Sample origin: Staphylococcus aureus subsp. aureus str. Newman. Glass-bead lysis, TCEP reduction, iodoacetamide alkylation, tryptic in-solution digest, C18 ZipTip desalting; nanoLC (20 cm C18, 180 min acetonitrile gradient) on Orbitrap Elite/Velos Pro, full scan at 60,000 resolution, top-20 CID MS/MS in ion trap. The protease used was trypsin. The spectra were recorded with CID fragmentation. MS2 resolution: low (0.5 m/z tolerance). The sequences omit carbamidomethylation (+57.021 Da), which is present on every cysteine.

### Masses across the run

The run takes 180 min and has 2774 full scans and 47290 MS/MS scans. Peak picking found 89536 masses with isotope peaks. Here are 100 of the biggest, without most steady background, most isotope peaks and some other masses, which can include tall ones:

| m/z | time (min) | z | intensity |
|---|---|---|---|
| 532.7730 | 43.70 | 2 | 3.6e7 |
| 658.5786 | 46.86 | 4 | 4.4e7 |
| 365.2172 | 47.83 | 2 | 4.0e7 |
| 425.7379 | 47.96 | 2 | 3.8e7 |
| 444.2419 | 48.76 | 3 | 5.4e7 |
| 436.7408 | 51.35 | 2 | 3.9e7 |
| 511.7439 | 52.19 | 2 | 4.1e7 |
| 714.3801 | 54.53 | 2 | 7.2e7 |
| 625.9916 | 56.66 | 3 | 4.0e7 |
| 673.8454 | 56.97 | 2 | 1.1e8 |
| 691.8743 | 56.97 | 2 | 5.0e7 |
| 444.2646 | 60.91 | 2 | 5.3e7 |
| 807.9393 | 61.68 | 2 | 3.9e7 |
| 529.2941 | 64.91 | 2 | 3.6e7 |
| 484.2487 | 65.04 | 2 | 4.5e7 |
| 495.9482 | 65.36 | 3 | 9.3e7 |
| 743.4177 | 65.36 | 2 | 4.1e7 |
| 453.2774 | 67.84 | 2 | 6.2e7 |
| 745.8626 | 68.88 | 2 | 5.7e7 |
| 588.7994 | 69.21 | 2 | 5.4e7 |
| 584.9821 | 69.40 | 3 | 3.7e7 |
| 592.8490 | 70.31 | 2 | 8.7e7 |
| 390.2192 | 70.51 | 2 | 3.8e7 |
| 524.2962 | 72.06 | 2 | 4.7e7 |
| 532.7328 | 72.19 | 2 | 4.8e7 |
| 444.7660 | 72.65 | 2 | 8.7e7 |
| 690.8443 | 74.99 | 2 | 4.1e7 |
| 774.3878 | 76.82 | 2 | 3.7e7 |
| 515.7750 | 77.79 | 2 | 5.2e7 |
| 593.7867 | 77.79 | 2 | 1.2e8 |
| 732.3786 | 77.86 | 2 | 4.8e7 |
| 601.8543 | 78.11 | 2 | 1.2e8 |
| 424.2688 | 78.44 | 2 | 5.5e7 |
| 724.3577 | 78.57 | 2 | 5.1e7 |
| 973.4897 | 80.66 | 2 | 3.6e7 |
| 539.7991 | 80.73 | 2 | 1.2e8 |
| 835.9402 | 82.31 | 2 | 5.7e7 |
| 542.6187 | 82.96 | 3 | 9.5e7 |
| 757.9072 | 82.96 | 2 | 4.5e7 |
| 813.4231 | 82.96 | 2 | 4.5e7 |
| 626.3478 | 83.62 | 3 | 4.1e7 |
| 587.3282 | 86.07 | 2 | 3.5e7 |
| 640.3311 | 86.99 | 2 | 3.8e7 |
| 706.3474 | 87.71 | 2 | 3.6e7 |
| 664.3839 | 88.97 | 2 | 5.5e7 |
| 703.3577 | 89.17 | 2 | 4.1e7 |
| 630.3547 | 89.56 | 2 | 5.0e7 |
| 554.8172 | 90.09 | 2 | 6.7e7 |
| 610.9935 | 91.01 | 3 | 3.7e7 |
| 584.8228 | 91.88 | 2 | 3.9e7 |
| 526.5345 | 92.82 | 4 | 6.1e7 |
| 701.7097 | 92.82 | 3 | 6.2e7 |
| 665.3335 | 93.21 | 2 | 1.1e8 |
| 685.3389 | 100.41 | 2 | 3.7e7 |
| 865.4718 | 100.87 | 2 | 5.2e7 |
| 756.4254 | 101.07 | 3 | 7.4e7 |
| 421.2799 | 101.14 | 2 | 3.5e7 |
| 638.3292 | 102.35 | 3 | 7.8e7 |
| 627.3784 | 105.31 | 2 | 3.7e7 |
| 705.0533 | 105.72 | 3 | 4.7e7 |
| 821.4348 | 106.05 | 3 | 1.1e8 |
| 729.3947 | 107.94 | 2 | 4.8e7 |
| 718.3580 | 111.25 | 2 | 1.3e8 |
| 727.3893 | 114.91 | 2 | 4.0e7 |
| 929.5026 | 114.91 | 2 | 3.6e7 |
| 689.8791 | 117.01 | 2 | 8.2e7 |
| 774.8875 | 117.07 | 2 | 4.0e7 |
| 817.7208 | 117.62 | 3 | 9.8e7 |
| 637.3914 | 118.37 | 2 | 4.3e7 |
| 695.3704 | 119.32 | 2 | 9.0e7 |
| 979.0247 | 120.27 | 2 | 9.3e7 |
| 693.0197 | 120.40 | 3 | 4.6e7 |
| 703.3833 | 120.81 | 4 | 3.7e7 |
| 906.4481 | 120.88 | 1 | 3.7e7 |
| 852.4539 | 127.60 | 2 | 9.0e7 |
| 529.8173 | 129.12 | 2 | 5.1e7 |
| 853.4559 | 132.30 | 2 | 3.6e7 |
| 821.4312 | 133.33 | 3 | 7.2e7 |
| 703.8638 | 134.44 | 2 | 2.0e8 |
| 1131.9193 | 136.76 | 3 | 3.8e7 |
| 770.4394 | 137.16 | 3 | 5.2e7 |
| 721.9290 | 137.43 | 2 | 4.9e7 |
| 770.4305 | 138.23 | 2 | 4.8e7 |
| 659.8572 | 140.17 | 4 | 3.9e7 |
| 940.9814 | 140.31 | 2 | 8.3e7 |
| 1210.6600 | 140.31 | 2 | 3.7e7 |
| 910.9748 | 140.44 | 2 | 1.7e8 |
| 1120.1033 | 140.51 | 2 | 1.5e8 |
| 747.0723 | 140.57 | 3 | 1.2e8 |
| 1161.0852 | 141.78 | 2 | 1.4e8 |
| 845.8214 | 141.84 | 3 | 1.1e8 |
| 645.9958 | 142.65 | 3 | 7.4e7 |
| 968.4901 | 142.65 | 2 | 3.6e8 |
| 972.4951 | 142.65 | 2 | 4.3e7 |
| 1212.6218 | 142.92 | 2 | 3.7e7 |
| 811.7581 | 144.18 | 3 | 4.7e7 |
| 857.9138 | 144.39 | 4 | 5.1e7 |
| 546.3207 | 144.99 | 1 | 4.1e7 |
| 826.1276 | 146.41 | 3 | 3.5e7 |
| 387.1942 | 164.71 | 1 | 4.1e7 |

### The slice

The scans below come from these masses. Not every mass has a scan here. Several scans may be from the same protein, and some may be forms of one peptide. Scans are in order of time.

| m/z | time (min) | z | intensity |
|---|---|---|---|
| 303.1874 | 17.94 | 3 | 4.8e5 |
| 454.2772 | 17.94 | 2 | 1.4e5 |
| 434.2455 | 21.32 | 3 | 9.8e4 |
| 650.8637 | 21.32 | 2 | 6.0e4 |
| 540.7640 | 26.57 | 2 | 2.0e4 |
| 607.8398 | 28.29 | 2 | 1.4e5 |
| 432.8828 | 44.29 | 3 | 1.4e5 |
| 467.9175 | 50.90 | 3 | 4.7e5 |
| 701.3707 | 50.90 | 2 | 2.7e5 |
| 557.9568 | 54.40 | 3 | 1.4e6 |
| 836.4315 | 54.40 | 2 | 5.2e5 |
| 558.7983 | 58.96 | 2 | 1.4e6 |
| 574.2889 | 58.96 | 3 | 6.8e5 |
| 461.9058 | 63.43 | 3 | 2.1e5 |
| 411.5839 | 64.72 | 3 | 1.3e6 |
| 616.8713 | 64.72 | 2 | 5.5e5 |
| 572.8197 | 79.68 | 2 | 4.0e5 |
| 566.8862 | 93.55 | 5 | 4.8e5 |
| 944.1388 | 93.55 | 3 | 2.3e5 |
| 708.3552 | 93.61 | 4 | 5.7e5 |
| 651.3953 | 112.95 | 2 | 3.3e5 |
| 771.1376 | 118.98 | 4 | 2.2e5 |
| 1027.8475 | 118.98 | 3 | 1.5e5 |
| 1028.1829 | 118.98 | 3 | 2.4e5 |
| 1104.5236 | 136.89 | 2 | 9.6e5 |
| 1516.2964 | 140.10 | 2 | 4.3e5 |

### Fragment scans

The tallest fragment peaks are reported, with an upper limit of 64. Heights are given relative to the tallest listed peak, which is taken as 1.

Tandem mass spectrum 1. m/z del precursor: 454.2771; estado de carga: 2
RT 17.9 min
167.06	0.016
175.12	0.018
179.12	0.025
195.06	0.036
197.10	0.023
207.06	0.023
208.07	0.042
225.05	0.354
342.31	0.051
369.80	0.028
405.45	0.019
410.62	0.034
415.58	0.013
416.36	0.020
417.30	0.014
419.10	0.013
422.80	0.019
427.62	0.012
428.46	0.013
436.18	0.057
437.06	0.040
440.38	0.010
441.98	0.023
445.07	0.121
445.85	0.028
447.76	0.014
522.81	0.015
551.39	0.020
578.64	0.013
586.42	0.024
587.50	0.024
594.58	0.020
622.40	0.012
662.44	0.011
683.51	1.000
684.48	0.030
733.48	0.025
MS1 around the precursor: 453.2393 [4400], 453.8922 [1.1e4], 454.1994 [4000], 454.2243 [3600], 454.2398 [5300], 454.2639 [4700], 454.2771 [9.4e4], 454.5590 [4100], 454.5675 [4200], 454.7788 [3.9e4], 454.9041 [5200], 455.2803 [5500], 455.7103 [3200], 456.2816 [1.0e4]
Match: SHPGLLKR
Match probability: 0.99
Protein: Transcription termination/antitermination protein NusA (nusA, A0A0H3K8E2)
Annotated peaks: 175.12 y(1)+; 197.10 a(2)+; 207.06 b(2)-H2O+; 208.07 b(2)-NH3+; 225.05 b(2)+; 342.31 y(6)++; 416.36 y(3)+; 445.07 precursor-H2O++; 586.42 y(5)+; 587.50 b(6)-H2O+; 683.51 y(6)+; 684.48 y(6)+ M+1; 733.48 b(7)+

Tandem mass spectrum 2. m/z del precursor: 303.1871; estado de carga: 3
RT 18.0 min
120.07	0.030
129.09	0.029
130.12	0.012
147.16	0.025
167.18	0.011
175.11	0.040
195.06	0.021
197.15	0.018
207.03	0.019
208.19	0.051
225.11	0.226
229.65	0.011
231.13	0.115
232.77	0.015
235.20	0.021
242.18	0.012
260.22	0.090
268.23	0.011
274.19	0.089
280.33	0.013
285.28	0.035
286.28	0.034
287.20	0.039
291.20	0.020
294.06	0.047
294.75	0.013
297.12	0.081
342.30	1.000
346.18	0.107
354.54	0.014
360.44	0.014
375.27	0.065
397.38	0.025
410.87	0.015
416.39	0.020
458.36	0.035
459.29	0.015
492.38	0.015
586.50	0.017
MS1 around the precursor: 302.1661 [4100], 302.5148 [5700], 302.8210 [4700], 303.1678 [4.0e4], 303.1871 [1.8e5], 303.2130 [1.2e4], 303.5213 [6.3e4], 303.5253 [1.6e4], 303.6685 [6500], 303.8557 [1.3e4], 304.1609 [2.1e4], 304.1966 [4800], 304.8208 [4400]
The same neutral mass as scan 1, in a different charge state and at about the same time. Shared peaks include that scan's b(2)+, y(1)+, y(3)+ and y(6)++.
Match: SHPGLLKR
Match probability: 0.99
Protein: Transcription termination/antitermination protein NusA (nusA, A0A0H3K8E2)
Annotated peaks: 175.11 y(1)+; 225.11 b(2)+; 274.19 y(7)+++; 297.12 precursor-H2O+++; 342.30 y(6)++; 416.39 y(3)+

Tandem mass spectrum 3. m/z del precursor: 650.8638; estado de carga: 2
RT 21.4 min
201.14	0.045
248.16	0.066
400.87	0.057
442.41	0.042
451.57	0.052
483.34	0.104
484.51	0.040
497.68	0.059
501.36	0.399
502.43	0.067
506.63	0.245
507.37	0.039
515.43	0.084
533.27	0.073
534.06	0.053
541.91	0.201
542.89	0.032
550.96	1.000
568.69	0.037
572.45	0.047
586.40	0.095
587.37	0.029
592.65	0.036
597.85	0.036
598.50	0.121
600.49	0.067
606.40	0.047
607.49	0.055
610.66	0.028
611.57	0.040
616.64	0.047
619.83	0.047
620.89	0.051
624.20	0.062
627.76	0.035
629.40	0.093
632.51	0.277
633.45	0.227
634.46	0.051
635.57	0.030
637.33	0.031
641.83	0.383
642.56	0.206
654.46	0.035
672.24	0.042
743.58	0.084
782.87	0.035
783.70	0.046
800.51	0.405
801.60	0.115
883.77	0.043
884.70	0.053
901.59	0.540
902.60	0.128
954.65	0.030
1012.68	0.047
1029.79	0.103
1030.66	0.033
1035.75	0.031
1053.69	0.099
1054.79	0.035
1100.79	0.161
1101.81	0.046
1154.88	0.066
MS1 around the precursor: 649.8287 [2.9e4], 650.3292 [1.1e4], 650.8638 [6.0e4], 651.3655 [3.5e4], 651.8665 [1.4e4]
Match: SIAQTGNKPGVTK
Match probability: 0.99
Protein: Ribosome biogenesis GTPase A (NWMN_1153, A0A0H3KCE7)
Annotated peaks: 201.14 b(2)+; 248.16 y(2)+; 483.34 b(5)-H2O+ or y(5)-H2O+; 501.36 y(5)+ or b(5)+; 506.63 y(10)-H2O++; 515.43 y(10)++; 541.91 y(11)-H2O++; 550.96 y(11)++; 598.50 y(12)-H2O++; 607.49 y(12)++; 611.57 y(6)-H2O+; 629.40 y(6)+; 641.83 precursor-H2O++; 654.46 b(7)-H2O+; 743.58 y(7)+; 800.51 y(8)+; 801.60 y(8)+ M+1; 901.59 y(9)+; 902.60 y(9)+ M+1; 954.65 b(10)+; 1012.68 y(10)-NH3+; 1029.79 y(10)+; 1030.66 y(10)+ M+1; 1035.75 b(11)-H2O+; 1053.69 b(11)+; 1054.79 b(11)+ M+1; 1100.79 y(11)+; 1101.81 y(11)+ M+1

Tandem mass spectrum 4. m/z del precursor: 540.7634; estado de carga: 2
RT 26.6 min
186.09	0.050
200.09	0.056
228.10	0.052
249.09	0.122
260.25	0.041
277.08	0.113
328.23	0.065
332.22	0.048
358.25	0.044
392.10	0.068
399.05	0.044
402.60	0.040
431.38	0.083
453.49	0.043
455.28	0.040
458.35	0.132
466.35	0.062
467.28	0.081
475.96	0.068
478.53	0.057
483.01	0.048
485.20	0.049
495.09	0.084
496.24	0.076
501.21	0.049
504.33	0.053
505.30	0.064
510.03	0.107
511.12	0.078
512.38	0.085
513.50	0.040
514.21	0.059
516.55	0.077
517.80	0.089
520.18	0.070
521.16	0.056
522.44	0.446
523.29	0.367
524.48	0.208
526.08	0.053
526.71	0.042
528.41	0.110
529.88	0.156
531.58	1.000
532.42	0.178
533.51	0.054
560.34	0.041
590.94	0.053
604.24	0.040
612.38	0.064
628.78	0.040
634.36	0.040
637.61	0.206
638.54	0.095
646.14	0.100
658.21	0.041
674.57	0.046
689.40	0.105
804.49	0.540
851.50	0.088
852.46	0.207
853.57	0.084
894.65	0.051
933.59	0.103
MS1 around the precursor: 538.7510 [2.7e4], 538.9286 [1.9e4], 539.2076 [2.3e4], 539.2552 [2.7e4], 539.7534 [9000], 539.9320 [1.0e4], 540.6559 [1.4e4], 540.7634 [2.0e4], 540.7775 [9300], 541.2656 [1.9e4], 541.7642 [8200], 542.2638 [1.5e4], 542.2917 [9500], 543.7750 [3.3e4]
Match: FEDEEVGKK
Match probability: 0.90
Protein: Ribosome biogenesis GTPase A (NWMN_1153, A0A0H3KCE7)
Annotated peaks: 249.09 a(2)+; 277.08 b(2)+; 332.22 y(3)+; 392.10 b(3)+; 431.38 y(4)+; 467.28 y(8)++; 531.58 precursor-H2O++; 560.34 y(5)+; 689.40 y(6)+; 804.49 y(7)+; 933.59 y(8)+

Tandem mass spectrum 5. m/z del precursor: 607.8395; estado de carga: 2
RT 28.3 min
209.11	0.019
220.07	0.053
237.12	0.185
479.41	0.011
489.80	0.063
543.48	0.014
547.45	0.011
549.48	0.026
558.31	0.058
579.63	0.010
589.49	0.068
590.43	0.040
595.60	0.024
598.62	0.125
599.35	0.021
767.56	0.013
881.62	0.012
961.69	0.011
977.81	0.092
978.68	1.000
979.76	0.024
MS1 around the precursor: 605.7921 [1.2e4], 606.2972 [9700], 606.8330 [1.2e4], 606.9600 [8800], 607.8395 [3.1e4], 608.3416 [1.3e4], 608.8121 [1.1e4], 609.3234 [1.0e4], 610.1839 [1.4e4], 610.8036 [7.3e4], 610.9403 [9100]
Match: VHPNSNIGQIK(+8)
Match probability: 0.90
Protein: Ribonucleoside-diphosphate reductase (nrdE, A0A0H3KF30)
Annotated peaks: 237.12 b(2)+; 489.80 y(9)++; 558.31 y(10)++; 598.62 precursor-H2O++; 978.68 y(9)+; 979.76 y(9)+ M+1

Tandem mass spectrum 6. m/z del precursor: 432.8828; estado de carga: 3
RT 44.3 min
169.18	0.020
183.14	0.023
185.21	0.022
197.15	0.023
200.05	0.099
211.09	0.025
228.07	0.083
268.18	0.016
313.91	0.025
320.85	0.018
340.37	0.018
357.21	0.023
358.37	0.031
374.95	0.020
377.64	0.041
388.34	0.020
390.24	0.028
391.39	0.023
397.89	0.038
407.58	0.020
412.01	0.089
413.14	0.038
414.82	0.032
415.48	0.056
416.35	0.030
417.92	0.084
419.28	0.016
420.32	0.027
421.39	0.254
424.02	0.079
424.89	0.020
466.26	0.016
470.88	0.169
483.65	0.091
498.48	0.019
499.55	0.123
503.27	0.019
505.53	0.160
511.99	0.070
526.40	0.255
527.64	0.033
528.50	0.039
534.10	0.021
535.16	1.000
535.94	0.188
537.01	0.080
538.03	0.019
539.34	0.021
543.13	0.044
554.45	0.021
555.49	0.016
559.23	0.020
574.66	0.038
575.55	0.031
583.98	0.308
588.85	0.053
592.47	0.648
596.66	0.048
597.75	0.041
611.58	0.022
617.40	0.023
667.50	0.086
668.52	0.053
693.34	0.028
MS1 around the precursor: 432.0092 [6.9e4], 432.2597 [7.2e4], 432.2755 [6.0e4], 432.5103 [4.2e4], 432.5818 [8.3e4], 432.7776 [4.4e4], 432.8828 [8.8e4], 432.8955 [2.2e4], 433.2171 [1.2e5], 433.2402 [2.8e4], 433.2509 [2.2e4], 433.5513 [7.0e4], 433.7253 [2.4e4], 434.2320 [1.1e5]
Match: LNEWHNINEK
Match probability: 0.99
Protein: CamS sex pheromone cAM373 (camS, A0A0H3KHJ9)
Annotated peaks: 200.05 a(2)+; 228.07 b(2)+; 357.21 b(3)+; 390.24 y(3)+; 470.88 y(7)++; 526.40 y(8)-H2O++ or b(4)-NH3+; 535.16 y(8)++; 543.13 b(4)+; 592.47 y(9)++; 617.40 y(5)+

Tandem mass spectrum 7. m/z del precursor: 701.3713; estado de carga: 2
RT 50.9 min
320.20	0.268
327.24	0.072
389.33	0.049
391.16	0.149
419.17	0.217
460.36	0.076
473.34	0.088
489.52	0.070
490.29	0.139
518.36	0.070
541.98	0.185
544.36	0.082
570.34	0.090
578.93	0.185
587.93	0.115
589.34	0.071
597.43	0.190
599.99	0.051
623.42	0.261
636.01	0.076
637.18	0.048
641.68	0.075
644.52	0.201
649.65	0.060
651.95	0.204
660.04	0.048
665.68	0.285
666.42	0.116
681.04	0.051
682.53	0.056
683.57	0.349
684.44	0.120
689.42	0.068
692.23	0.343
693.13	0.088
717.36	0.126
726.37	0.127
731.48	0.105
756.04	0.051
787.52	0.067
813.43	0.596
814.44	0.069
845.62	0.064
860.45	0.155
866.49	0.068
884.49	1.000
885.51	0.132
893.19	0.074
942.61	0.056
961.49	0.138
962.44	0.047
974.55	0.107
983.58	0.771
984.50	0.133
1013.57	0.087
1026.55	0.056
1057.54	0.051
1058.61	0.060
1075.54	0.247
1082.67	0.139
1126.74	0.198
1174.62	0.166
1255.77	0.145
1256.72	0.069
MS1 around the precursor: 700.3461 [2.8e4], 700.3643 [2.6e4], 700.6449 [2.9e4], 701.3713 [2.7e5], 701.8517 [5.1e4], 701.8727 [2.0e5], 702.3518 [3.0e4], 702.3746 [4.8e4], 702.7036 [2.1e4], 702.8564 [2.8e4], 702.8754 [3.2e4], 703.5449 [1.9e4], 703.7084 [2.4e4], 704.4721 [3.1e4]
Match: VGYVVASEHAIEK
Match probability: 0.99
Protein: Histidinol-phosphate aminotransferase (hisC, A6QF32)
Annotated peaks: 320.20 b(3)+; 389.33 y(3)+; 419.17 b(4)+; 460.36 y(4)+; 490.29 a(5)+; 518.36 b(5)+; 541.98 y(10)++; 589.34 b(6)+; 597.43 y(5)+; 623.42 y(11)++; 651.95 y(12)++; 692.23 precursor-H2O++; 726.37 y(6)+; 787.52 b(8)-H2O+; 813.43 y(7)+; 814.44 y(7)+ M+1; 866.49 y(8)-H2O+; 884.49 y(8)+; 885.51 y(8)+ M+1; 942.61 b(9)+; 983.58 y(9)+; 984.50 y(9)+ M+1; 1013.57 b(10)+; 1082.67 y(10)+; 1126.74 b(11)+; 1255.77 b(12)+; 1256.72 b(12)+ M+1

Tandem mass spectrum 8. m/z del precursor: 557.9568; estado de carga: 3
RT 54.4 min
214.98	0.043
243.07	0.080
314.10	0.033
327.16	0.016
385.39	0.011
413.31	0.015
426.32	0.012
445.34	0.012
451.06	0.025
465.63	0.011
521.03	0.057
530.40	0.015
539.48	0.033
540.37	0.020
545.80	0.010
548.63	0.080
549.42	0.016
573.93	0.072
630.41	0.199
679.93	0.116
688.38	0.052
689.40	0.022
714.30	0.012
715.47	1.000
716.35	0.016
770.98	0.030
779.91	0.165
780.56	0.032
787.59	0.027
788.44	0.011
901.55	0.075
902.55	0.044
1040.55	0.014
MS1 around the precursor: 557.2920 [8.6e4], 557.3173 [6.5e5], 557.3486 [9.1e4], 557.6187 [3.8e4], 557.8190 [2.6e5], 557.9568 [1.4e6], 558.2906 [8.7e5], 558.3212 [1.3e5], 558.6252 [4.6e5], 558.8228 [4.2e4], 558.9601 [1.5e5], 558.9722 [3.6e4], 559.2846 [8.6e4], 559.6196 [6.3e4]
Match: IEAVLSEAERSPNEK
Match probability: 0.99
Protein: Transcription termination/antitermination protein NusA (nusA, A0A0H3K8E2)
Annotated peaks: 214.98 a(2)+; 243.07 b(2)+; 314.10 b(3)+; 573.93 y(10)++; 630.41 y(11)++; 679.93 y(12)++; 715.47 y(13)++; 770.98 y(14)-H2O++; 779.91 y(14)++

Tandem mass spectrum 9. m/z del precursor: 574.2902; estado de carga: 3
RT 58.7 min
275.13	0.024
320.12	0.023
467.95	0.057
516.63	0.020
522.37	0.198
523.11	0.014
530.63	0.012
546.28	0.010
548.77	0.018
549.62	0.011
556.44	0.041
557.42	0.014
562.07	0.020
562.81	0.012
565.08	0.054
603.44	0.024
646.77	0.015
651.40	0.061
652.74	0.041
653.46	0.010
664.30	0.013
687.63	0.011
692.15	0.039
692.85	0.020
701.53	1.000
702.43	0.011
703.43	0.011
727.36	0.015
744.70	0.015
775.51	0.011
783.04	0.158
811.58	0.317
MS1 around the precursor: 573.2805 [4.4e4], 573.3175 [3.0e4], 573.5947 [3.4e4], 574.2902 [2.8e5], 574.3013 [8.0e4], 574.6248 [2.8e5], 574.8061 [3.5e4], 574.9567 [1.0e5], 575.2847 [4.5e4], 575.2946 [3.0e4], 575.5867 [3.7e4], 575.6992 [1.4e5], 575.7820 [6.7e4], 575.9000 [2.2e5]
Match: VGYPVAMENGAEEVKK
Match probability: 0.90
Protein: Hydrolase, haloacid dehalogenase-like protein (NWMN_0521, A0A0H3KEM4)
Annotated peaks: 275.13 y(2)+; 320.12 b(3)+; 467.95 y(13)+++; 522.37 y(14)+++; 603.44 y(11)++; 652.74 y(12)++; 701.53 y(13)++; 783.04 y(14)++; 811.58 y(15)++

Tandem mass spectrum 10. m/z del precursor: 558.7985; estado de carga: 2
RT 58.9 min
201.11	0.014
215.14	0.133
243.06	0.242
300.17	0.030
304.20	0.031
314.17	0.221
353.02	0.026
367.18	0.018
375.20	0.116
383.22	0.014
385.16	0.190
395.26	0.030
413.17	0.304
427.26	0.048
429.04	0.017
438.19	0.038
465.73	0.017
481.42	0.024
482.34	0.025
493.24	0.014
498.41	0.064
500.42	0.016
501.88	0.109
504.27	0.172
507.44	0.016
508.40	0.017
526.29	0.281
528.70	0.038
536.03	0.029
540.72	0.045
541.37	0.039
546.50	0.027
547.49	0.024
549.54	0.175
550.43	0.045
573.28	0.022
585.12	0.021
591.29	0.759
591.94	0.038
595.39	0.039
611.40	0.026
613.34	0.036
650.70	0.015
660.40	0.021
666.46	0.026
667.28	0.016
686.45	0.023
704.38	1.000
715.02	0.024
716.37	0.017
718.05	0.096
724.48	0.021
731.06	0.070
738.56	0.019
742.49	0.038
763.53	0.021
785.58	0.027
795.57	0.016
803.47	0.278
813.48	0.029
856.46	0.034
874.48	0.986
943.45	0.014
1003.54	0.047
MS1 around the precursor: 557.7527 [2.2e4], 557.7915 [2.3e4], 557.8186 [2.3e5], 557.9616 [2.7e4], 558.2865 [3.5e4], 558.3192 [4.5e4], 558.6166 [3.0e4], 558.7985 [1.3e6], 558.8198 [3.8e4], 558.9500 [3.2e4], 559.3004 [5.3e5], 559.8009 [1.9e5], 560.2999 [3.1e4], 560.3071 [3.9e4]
Match: IEAVLSEAER
Match probability: 0.99
Protein: Transcription termination/antitermination protein NusA (nusA, A0A0H3K8E2)
Annotated peaks: 215.14 a(2)+; 243.06 b(2)+; 304.20 y(2)+; 314.17 b(3)+; 375.20 y(3)+; 385.16 a(4)+; 395.26 b(4)-H2O+; 413.17 b(4)+; 504.27 y(4)+; 526.29 b(5)+; 549.54 precursor-H2O++; 573.28 y(5)-H2O+; 591.29 y(5)+; 595.39 b(6)-H2O+; 613.34 b(6)+; 686.45 y(6)-H2O+; 704.38 y(6)+; 724.48 b(7)-H2O+; 742.49 b(7)+; 803.47 y(7)+; 813.48 b(8)+; 856.46 y(8)-H2O+; 874.48 y(8)+; 1003.54 y(9)+

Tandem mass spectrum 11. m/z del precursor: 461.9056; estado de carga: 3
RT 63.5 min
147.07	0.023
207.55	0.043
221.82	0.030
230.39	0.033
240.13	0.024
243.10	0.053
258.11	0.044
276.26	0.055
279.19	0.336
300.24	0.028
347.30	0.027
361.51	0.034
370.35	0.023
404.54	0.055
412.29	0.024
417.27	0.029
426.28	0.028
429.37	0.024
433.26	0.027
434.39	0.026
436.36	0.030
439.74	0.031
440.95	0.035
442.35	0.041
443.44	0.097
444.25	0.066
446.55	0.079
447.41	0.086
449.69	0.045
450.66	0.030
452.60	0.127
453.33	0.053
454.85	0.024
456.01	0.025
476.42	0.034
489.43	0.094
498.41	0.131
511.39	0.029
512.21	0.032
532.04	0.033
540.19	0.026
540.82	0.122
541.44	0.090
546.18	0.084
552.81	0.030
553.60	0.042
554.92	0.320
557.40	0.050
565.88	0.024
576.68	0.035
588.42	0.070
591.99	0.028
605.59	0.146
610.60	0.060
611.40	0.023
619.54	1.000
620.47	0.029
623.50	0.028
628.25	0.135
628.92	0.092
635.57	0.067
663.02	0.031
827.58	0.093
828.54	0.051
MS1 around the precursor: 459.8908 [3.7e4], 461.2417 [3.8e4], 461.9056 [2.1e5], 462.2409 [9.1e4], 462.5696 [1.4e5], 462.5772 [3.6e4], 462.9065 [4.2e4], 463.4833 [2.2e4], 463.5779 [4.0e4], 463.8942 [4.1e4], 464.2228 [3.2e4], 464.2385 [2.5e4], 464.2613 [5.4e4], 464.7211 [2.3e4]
Match: RREDGFFSLEK
Match probability: 0.99
Protein: Ribonucleoside-diphosphate reductase (nrdE, A0A0H3KF30)
Annotated peaks: 147.07 y(1)+; 276.26 y(2)+; 279.19 b(4)++; 442.35 b(3)+; 489.43 b(8)-H2O++; 498.41 b(8)++; 546.18 b(9)-H2O++ or b(9)-NH3++; 554.92 b(9)++; 557.40 b(4)+; 605.59 y(10)-H2O++; 619.54 b(10)++; 827.58 y(7)+; 828.54 y(7)+ M+1

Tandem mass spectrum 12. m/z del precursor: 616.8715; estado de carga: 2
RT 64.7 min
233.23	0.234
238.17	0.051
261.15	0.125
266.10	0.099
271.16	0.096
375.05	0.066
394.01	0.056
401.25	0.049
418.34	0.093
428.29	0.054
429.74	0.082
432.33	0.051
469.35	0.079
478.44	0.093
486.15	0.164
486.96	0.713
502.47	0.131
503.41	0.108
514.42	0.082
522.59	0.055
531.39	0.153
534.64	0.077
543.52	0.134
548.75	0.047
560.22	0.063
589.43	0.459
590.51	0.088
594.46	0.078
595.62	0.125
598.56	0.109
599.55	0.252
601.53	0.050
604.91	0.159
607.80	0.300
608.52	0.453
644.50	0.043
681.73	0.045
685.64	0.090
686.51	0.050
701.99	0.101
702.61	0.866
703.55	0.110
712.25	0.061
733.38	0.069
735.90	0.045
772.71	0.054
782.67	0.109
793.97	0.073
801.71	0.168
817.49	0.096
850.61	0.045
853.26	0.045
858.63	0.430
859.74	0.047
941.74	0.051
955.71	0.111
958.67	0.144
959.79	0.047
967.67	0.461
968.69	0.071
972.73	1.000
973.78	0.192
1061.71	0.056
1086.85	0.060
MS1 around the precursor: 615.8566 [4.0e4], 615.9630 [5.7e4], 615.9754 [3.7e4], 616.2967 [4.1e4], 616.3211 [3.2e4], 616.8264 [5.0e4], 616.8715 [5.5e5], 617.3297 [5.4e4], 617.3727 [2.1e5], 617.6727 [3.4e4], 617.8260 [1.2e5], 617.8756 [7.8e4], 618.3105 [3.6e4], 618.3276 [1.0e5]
Match: FINGVLSNIKK
Match probability: 0.99
Protein: Transcription antitermination protein NusB (nusB, A6QH69)
Annotated peaks: 233.23 a(2)+; 261.15 b(2)+; 432.33 b(4)+; 486.96 y(9)++; 502.47 y(4)+; 514.42 b(5)-NH3+; 531.39 b(5)+; 543.52 y(10)++; 589.43 y(5)+; 590.51 y(5)+ M+1; 607.80 precursor-H2O++; 644.50 b(6)+; 685.64 y(6)-NH3+; 686.51 y(6)-NH3+ M+1; 702.61 y(6)+; 703.55 y(6)+ M+1; 801.71 y(7)+; 858.63 y(8)+; 859.74 y(8)+ M+1; 941.74 b(9)-NH3+; 955.71 y(9)-NH3+; 958.67 b(9)+; 959.79 b(9)+ M+1; 972.73 y(9)+; 973.78 y(9)+ M+1; 1086.85 b(10)+

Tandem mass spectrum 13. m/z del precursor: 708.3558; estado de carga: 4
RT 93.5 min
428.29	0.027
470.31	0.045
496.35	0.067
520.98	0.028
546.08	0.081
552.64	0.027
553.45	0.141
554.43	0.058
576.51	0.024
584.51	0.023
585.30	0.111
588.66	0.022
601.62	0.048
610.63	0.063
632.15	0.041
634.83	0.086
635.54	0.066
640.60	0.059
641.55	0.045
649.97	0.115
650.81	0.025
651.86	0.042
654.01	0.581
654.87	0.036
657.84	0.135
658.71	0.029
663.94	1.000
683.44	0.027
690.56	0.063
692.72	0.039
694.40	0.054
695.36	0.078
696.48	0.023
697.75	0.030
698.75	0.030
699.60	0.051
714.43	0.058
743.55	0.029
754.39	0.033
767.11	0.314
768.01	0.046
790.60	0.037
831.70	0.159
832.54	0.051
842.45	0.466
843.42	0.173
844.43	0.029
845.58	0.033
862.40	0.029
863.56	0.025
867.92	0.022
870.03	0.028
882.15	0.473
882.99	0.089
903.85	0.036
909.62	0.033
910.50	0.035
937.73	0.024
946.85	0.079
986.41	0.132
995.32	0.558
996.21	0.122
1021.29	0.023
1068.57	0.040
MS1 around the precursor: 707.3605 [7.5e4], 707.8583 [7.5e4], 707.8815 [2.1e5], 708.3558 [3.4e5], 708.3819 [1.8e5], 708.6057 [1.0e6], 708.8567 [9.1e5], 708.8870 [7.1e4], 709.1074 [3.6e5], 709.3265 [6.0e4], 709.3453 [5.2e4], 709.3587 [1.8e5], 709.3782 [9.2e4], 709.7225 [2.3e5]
Match: AREIDEQPETELLSEYHSFKPVGR
Match probability: 0.99
Protein: DNA-directed RNA polymerase subunit omega (rpoZ, P66725)
Annotated peaks: 428.29 y(4)+; 546.08 y(9)++; 585.30 b(5)+; 649.97 b(11)++; 654.01 y(11)++; 657.84 y(17)-H2O+++; 663.94 y(17)+++; 714.43 b(6)+; 767.11 y(13)++; 790.60 y(7)+; 831.70 y(14)++; 842.45 b(7)+; 843.42 b(7)+ M+1; 882.15 y(15)++; 986.41 y(17)-H2O++ or y(17)-NH3++; 995.32 y(17)++; 1068.57 b(9)+

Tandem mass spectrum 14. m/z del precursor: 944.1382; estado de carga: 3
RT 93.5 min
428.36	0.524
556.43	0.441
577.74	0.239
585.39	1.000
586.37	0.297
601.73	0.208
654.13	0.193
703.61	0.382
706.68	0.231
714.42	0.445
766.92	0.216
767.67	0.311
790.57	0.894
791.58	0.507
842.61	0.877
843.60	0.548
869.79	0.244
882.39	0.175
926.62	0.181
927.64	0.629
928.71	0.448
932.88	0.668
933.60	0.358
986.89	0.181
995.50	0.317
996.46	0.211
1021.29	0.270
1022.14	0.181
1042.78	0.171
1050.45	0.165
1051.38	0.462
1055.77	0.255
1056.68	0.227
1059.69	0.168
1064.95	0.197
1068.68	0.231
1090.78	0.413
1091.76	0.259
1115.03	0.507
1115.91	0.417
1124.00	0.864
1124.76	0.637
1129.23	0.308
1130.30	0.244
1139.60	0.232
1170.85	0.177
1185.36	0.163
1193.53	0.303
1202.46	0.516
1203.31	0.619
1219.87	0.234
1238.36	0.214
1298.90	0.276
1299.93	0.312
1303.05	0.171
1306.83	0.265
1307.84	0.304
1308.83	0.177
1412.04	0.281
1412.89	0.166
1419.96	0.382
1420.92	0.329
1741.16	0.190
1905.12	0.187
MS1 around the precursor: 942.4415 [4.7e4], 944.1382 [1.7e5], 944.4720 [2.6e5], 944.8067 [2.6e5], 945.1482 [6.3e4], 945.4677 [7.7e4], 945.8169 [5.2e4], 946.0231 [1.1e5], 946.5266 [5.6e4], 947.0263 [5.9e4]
Same neutral mass as scan 13, at another charge and at about the same time. Shared peaks include scan 13's b(7)+, b(9)+, y(4)+, y(7)+, y(11)++, y(13)++, y(15)++ and y(17)++.
Match: AREIDEQPETELLSEYHSFKPVGR
Match probability: 0.99
Protein: DNA-directed RNA polymerase subunit omega (rpoZ, P66725)
Annotated peaks: 428.36 y(4)+; 556.43 y(5)+; 585.39 b(5)+; 586.37 b(5)+ M+1; 654.13 y(11)++; 703.61 y(6)+; 706.68 b(12)++ or y(18)+++; 714.42 b(6)+; 766.92 y(13)++; 790.57 y(7)+; 791.58 y(7)+ M+1; 842.61 b(7)+; 843.60 b(7)+ M+1; 882.39 y(15)++; 927.64 y(8)+; 928.71 y(8)+ M+1; 995.50 y(17)++; 1021.29 b(17)++; 1055.77 b(18)-H2O++; 1064.95 b(18)++; 1068.68 b(9)+; 1090.78 y(9)+; 1091.76 y(9)+ M+1; 1124.00 y(19)++; 1129.23 b(19)-H2O++; 1202.46 b(20)++; 1219.87 y(10)+; 1306.83 y(11)+; 1419.96 y(12)+; 1420.92 y(12)+ M+1

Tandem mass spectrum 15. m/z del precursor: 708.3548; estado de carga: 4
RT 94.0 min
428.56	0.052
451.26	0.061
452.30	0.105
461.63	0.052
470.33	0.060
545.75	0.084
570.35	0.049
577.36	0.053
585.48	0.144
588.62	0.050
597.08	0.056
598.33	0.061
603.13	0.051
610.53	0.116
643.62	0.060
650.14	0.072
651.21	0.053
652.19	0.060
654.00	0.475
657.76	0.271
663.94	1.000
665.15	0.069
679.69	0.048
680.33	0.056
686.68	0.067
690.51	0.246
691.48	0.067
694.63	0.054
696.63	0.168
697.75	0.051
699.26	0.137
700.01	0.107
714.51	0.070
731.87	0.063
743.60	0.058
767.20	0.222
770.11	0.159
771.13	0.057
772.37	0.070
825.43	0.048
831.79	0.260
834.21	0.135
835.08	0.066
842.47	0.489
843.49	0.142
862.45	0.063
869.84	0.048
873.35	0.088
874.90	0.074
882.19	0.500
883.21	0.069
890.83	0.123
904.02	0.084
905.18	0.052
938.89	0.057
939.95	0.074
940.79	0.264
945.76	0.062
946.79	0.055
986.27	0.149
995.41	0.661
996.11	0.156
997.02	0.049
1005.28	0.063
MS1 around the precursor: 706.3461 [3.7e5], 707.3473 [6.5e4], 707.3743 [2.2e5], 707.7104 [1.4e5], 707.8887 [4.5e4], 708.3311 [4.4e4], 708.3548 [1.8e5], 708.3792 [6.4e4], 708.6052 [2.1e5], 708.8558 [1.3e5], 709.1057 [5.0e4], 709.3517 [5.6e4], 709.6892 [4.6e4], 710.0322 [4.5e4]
The same neutral mass as scan 14, in a different charge state and at about the same time. The peaks in common include scan 14's b(7)+, y(11)++, y(13)++, y(15)++ and y(17)++.
Match: AREIDEQPETELLSEYHSFKPVGR
Match probability: 0.99
Protein: DNA-directed RNA polymerase subunit omega (rpoZ, P66725)
Annotated peaks: 452.30 b(4)-H2O+; 545.75 y(9)++; 585.48 b(10)++ or b(5)+; 610.53 y(10)++; 654.00 y(11)++; 663.94 y(17)+++; 767.20 y(13)++; 831.79 y(14)++; 834.21 b(21)+++; 842.47 b(7)+; 843.49 b(7)+ M+1; 882.19 y(15)++; 995.41 y(17)++

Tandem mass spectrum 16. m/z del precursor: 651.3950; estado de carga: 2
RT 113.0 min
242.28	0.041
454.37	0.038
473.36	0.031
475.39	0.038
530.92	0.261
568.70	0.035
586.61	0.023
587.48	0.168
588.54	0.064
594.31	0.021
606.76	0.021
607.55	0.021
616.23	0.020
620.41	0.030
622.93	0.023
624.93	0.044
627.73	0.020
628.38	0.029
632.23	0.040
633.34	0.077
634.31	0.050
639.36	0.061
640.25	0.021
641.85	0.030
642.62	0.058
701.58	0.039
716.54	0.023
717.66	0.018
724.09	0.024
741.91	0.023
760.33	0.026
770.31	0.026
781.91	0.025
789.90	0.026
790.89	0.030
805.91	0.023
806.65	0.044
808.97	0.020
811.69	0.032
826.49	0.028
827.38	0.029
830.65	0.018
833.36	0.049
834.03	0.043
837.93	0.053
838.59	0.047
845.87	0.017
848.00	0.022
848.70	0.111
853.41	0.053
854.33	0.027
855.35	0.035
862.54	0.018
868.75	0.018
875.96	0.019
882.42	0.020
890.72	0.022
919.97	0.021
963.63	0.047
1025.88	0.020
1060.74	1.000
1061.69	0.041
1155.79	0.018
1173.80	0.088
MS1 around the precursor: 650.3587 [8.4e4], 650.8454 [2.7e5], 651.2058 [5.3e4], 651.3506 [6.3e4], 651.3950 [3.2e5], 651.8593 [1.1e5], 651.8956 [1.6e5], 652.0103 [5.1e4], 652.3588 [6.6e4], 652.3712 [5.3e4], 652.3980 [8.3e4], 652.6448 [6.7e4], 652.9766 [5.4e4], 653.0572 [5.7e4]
Match: KLPDFILSLGAK
Match probability: 0.99
Protein: Oxidoreductase family protein (NWMN_0321, A0A0H3K658)
Annotated peaks: 242.28 b(2)+; 454.37 b(4)+; 475.39 y(5)+; 530.92 y(10)++; 587.48 y(11)++; 701.58 y(7)+; 830.65 y(8)-H2O+; 848.70 y(8)+; 963.63 y(9)+; 1060.74 y(10)+; 1061.69 y(10)+ M+1; 1173.80 y(11)+

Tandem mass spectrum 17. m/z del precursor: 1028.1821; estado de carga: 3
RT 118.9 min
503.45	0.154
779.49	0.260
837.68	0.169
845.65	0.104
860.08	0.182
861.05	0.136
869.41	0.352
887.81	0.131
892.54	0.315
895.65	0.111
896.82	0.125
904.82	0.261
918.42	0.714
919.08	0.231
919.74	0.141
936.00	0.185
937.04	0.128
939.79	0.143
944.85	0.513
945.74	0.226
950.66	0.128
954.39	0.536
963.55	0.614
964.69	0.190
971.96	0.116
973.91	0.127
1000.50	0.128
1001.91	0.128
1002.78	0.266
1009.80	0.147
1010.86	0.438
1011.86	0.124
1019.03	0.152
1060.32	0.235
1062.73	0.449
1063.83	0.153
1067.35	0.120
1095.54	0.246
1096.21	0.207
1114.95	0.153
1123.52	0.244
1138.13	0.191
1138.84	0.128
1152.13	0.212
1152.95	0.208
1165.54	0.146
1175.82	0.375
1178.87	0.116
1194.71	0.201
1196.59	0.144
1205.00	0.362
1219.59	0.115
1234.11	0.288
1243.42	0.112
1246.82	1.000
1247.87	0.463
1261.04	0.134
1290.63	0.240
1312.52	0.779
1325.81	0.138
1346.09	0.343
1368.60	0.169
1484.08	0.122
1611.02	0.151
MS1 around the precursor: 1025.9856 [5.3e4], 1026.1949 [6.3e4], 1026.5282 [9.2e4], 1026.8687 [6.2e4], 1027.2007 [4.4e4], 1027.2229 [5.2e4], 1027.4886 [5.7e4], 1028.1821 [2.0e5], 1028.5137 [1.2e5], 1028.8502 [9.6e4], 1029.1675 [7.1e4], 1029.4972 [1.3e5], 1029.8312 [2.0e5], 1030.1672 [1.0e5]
Match: TNDKSQYLEDYN(deam)QHVAIVALYLANGNK
Match probability: 0.65
Could also be: TNDKSQYLEDYNQ(deam)HVAIVALYLANGNK [0.15]
The fragments leave the site open.
Protein: Ribonucleoside-diphosphate reductase (nrdE, A0A0H3KF30), if the peptide is right
Annotated peaks (top candidate): 503.45 y(5)+; 779.49 y(7)+; 869.41 b(14)++; 892.54 y(8)+; 918.42 y(24)+++; 919.08 b(15)++; 944.85 y(17)++; 950.66 b(8)+; 954.39 b(16)++; 963.55 y(9)+; 964.69 y(9)+ M+1; 1002.78 y(18)++; 1010.86 b(17)++; 1062.73 y(10)+; 1063.83 y(10)+ M+1; 1067.35 y(19)++; 1096.21 b(19)++; 1123.52 y(20)++; 1175.82 y(11)+; 1194.71 b(10)+; 1205.00 y(21)++; 1234.11 b(21)++; 1246.82 y(12)+; 1247.87 y(12)+ M+1; 1290.63 b(22)++; 1312.52 y(23)++; 1346.09 y(13)+; 1611.02 y(15)+

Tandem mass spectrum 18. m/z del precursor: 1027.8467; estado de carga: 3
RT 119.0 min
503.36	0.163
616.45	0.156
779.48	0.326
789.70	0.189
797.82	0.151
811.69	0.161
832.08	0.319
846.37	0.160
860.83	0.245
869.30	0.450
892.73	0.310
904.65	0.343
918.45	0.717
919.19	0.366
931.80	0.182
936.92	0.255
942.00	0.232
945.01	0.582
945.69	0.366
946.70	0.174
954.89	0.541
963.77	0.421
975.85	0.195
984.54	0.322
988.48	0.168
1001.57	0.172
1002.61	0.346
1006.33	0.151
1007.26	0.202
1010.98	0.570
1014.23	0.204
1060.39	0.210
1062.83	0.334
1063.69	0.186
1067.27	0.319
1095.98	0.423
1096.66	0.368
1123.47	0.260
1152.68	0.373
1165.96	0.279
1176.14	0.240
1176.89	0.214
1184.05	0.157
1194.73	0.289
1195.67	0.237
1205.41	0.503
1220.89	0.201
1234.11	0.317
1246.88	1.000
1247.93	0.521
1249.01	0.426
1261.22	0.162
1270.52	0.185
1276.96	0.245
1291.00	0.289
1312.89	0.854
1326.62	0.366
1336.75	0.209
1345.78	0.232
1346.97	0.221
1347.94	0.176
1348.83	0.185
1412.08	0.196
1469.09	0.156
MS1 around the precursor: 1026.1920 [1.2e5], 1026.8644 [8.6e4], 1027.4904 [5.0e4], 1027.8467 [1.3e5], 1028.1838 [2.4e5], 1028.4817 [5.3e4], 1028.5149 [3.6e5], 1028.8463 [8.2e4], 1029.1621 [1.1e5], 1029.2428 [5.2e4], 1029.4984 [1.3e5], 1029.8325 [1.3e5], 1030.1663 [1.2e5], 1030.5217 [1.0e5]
Match: TNDKSQYLEDYNQHVAIVALYLANGNK
Match probability: 0.90
Protein: Ribonucleoside-diphosphate reductase (nrdE, A0A0H3KF30)
Annotated peaks: 503.36 y(5)+; 616.45 y(6)+; 779.48 y(7)+; 846.37 y(22)+++; 869.30 b(14)++; 892.73 y(8)+; 945.01 y(17)++; 963.77 y(9)+; 1060.39 b(18)++; 1062.83 y(10)+; 1063.69 y(10)+ M+1; 1095.98 b(19)++; 1123.47 y(20)++; 1194.73 b(10)+; 1195.67 b(10)+ M+1; 1246.88 y(12)+; 1247.93 y(12)+ M+1; 1345.78 y(13)+; 1346.97 y(13)+ M+1

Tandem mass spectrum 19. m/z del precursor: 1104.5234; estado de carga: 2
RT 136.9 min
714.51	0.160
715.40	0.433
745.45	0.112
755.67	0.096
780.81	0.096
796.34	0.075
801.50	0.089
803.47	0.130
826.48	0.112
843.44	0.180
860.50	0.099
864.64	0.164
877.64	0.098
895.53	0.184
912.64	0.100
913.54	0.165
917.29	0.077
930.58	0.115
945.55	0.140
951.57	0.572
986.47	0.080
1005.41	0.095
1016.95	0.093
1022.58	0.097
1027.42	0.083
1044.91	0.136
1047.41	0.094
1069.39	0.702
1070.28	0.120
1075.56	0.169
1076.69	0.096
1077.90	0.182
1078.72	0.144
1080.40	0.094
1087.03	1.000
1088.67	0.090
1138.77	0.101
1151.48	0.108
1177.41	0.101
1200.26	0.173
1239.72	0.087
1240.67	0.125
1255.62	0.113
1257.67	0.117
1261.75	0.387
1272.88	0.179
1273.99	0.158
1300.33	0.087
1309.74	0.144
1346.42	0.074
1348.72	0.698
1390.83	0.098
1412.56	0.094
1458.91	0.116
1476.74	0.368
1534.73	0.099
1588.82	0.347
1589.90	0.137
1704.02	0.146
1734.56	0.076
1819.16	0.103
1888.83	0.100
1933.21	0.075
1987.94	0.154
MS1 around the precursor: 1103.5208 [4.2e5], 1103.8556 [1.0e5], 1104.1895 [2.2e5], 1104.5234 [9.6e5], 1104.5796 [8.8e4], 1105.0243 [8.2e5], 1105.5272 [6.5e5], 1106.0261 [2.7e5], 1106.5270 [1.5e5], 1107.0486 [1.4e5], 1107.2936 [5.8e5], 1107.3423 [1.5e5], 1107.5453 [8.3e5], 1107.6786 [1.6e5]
Match: QFNDNLQSYFSNFTQAVGK
Match probability: 0.99
Protein: CamS sex pheromone cAM373 (camS, A0A0H3KHJ9)
Annotated peaks: 714.51 b(6)-H2O+; 715.40 b(6)-NH3+; 843.44 b(7)-NH3+; 860.50 b(7)+; 864.64 y(8)+; 930.58 b(8)-NH3+; 951.57 y(9)+; 1239.72 b(10)-H2O+; 1240.67 b(10)-NH3+; 1257.67 b(10)+; 1261.75 y(11)+; 1348.72 y(12)+; 1476.74 y(13)+; 1588.82 b(13)-NH3+; 1589.90 y(14)+; 1704.02 y(15)+; 1888.83 b(16)-NH3+; 1987.94 b(17)-NH3+

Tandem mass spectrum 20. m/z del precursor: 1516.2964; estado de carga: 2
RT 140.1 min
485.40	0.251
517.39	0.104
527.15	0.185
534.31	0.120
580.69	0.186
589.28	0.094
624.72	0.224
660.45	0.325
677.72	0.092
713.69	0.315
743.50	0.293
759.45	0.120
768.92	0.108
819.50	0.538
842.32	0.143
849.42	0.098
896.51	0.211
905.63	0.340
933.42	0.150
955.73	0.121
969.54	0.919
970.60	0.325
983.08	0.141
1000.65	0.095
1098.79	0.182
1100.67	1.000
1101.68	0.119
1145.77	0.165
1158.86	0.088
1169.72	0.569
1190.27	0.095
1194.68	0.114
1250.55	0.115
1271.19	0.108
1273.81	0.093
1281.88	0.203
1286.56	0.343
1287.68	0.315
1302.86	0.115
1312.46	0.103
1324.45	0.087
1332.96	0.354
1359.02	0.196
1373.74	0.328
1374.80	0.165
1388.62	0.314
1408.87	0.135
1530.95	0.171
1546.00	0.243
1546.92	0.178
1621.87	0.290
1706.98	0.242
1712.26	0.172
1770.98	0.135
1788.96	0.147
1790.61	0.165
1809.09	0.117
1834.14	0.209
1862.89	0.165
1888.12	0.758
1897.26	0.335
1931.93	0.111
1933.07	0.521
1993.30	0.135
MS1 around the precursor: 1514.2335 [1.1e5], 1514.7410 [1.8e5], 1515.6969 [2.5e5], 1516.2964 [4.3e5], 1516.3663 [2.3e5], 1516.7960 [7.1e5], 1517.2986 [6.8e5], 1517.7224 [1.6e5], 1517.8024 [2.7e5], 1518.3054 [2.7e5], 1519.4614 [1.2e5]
Match: LAIAPTQSISYVQNATSSVMPIVDQIER
Match probability: 0.90
Protein: Ribonucleoside-diphosphate reductase (nrdE, A0A0H3KF30)
Annotated peaks: 660.45 y(5)+; 759.45 y(6)+; 969.54 y(8)+; 970.60 y(8)+ M+1; 1100.67 y(9)+; 1101.68 y(9)+ M+1; 1145.77 b(11)+; 1286.56 y(11)+; 1287.68 y(11)+ M+1; 1373.74 y(12)+; 1374.80 y(12)+ M+1; 1546.00 y(14)+; 1546.92 y(14)+ M+1; 1770.98 y(16)-NH3+; 1931.93 b(19)+

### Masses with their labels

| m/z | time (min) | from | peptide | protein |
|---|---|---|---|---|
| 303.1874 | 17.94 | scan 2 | SHPGLLKR | nusA |
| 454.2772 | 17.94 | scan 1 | SHPGLLKR | nusA |
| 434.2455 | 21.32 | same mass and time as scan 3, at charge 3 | SIAQTGNKPGVTK | Ribosome biogenesis GTPase A (A0A0H3KCE7) |
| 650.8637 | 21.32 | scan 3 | SIAQTGNKPGVTK | Ribosome biogenesis GTPase A (A0A0H3KCE7) |
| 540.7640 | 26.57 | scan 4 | FEDEEVGKK | Ribosome biogenesis GTPase A (A0A0H3KCE7) |
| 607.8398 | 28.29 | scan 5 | VHPNSNIGQIK(+8) | nrdE |
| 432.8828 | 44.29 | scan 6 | LNEWHNINEK | camS |
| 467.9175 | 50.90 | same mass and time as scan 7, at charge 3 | VGYVVASEHAIEK | hisC |
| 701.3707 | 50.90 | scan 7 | VGYVVASEHAIEK | hisC |
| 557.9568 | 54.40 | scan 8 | IEAVLSEAERSPNEK | nusA |
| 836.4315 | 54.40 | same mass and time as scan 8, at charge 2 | IEAVLSEAERSPNEK | nusA |
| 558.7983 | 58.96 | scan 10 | IEAVLSEAER | nusA |
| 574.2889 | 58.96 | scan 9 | VGYPVAMENGAEEVKK | Hydrolase, haloacid dehalogenase-like protein (A0A0H3KEM4) |
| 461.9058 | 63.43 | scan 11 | RREDGFFSLEK | nrdE |
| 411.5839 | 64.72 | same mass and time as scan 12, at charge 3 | FINGVLSNIKK | nusB |
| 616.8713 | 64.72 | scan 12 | FINGVLSNIKK | nusB |
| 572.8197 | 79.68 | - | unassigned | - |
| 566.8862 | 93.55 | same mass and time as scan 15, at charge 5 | AREIDEQPETELLSEYHSFKPVGR | rpoZ |
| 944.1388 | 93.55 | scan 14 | AREIDEQPETELLSEYHSFKPVGR | rpoZ |
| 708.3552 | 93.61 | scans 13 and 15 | AREIDEQPETELLSEYHSFKPVGR | rpoZ |
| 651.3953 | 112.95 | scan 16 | KLPDFILSLGAK | Oxidoreductase family protein (A0A0H3K658) |
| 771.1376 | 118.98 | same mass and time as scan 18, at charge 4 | TNDKSQYLEDYNQHVAIVALYLANGNK | nrdE |
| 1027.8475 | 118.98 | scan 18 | TNDKSQYLEDYNQHVAIVALYLANGNK | nrdE |
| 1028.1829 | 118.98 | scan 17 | TNDKSQYLEDYN(deam)QHVAIVALYLANGNK (uncertain) | nrdE, if the peptide is right |
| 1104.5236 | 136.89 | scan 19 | QFNDNLQSYFSNFTQAVGK | camS |
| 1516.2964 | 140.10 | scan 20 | LAIAPTQSISYVQNATSSVMPIVDQIER | nrdE |

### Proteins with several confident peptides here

- Scans 1, 2, 8 and 10: 3 peptides of Transcription termination/antitermination protein NusA (nusA, A0A0H3K8E2). These scans cover residues 158-172 and 200-207 of its 391 residues.
- Scans 3 and 4: 2 peptides of Ribosome biogenesis GTPase A (NWMN_1153, A0A0H3KCE7). These scans cover residues 144-156 and 180-188 of its 294 residues.
- Scans 5, 11, 18 and 20: 4 peptides of Ribonucleoside-diphosphate reductase (nrdE, A0A0H3KF30). These scans cover residues 38-48, 126-152, 385-395 and 594-621 of its 718 residues. Scan 17 may belong here too.
- Scans 6 and 19: 2 peptides of CamS sex pheromone cAM373 (camS, A0A0H3KHJ9). These scans cover residues 274-283 and 305-323 of its 399 residues.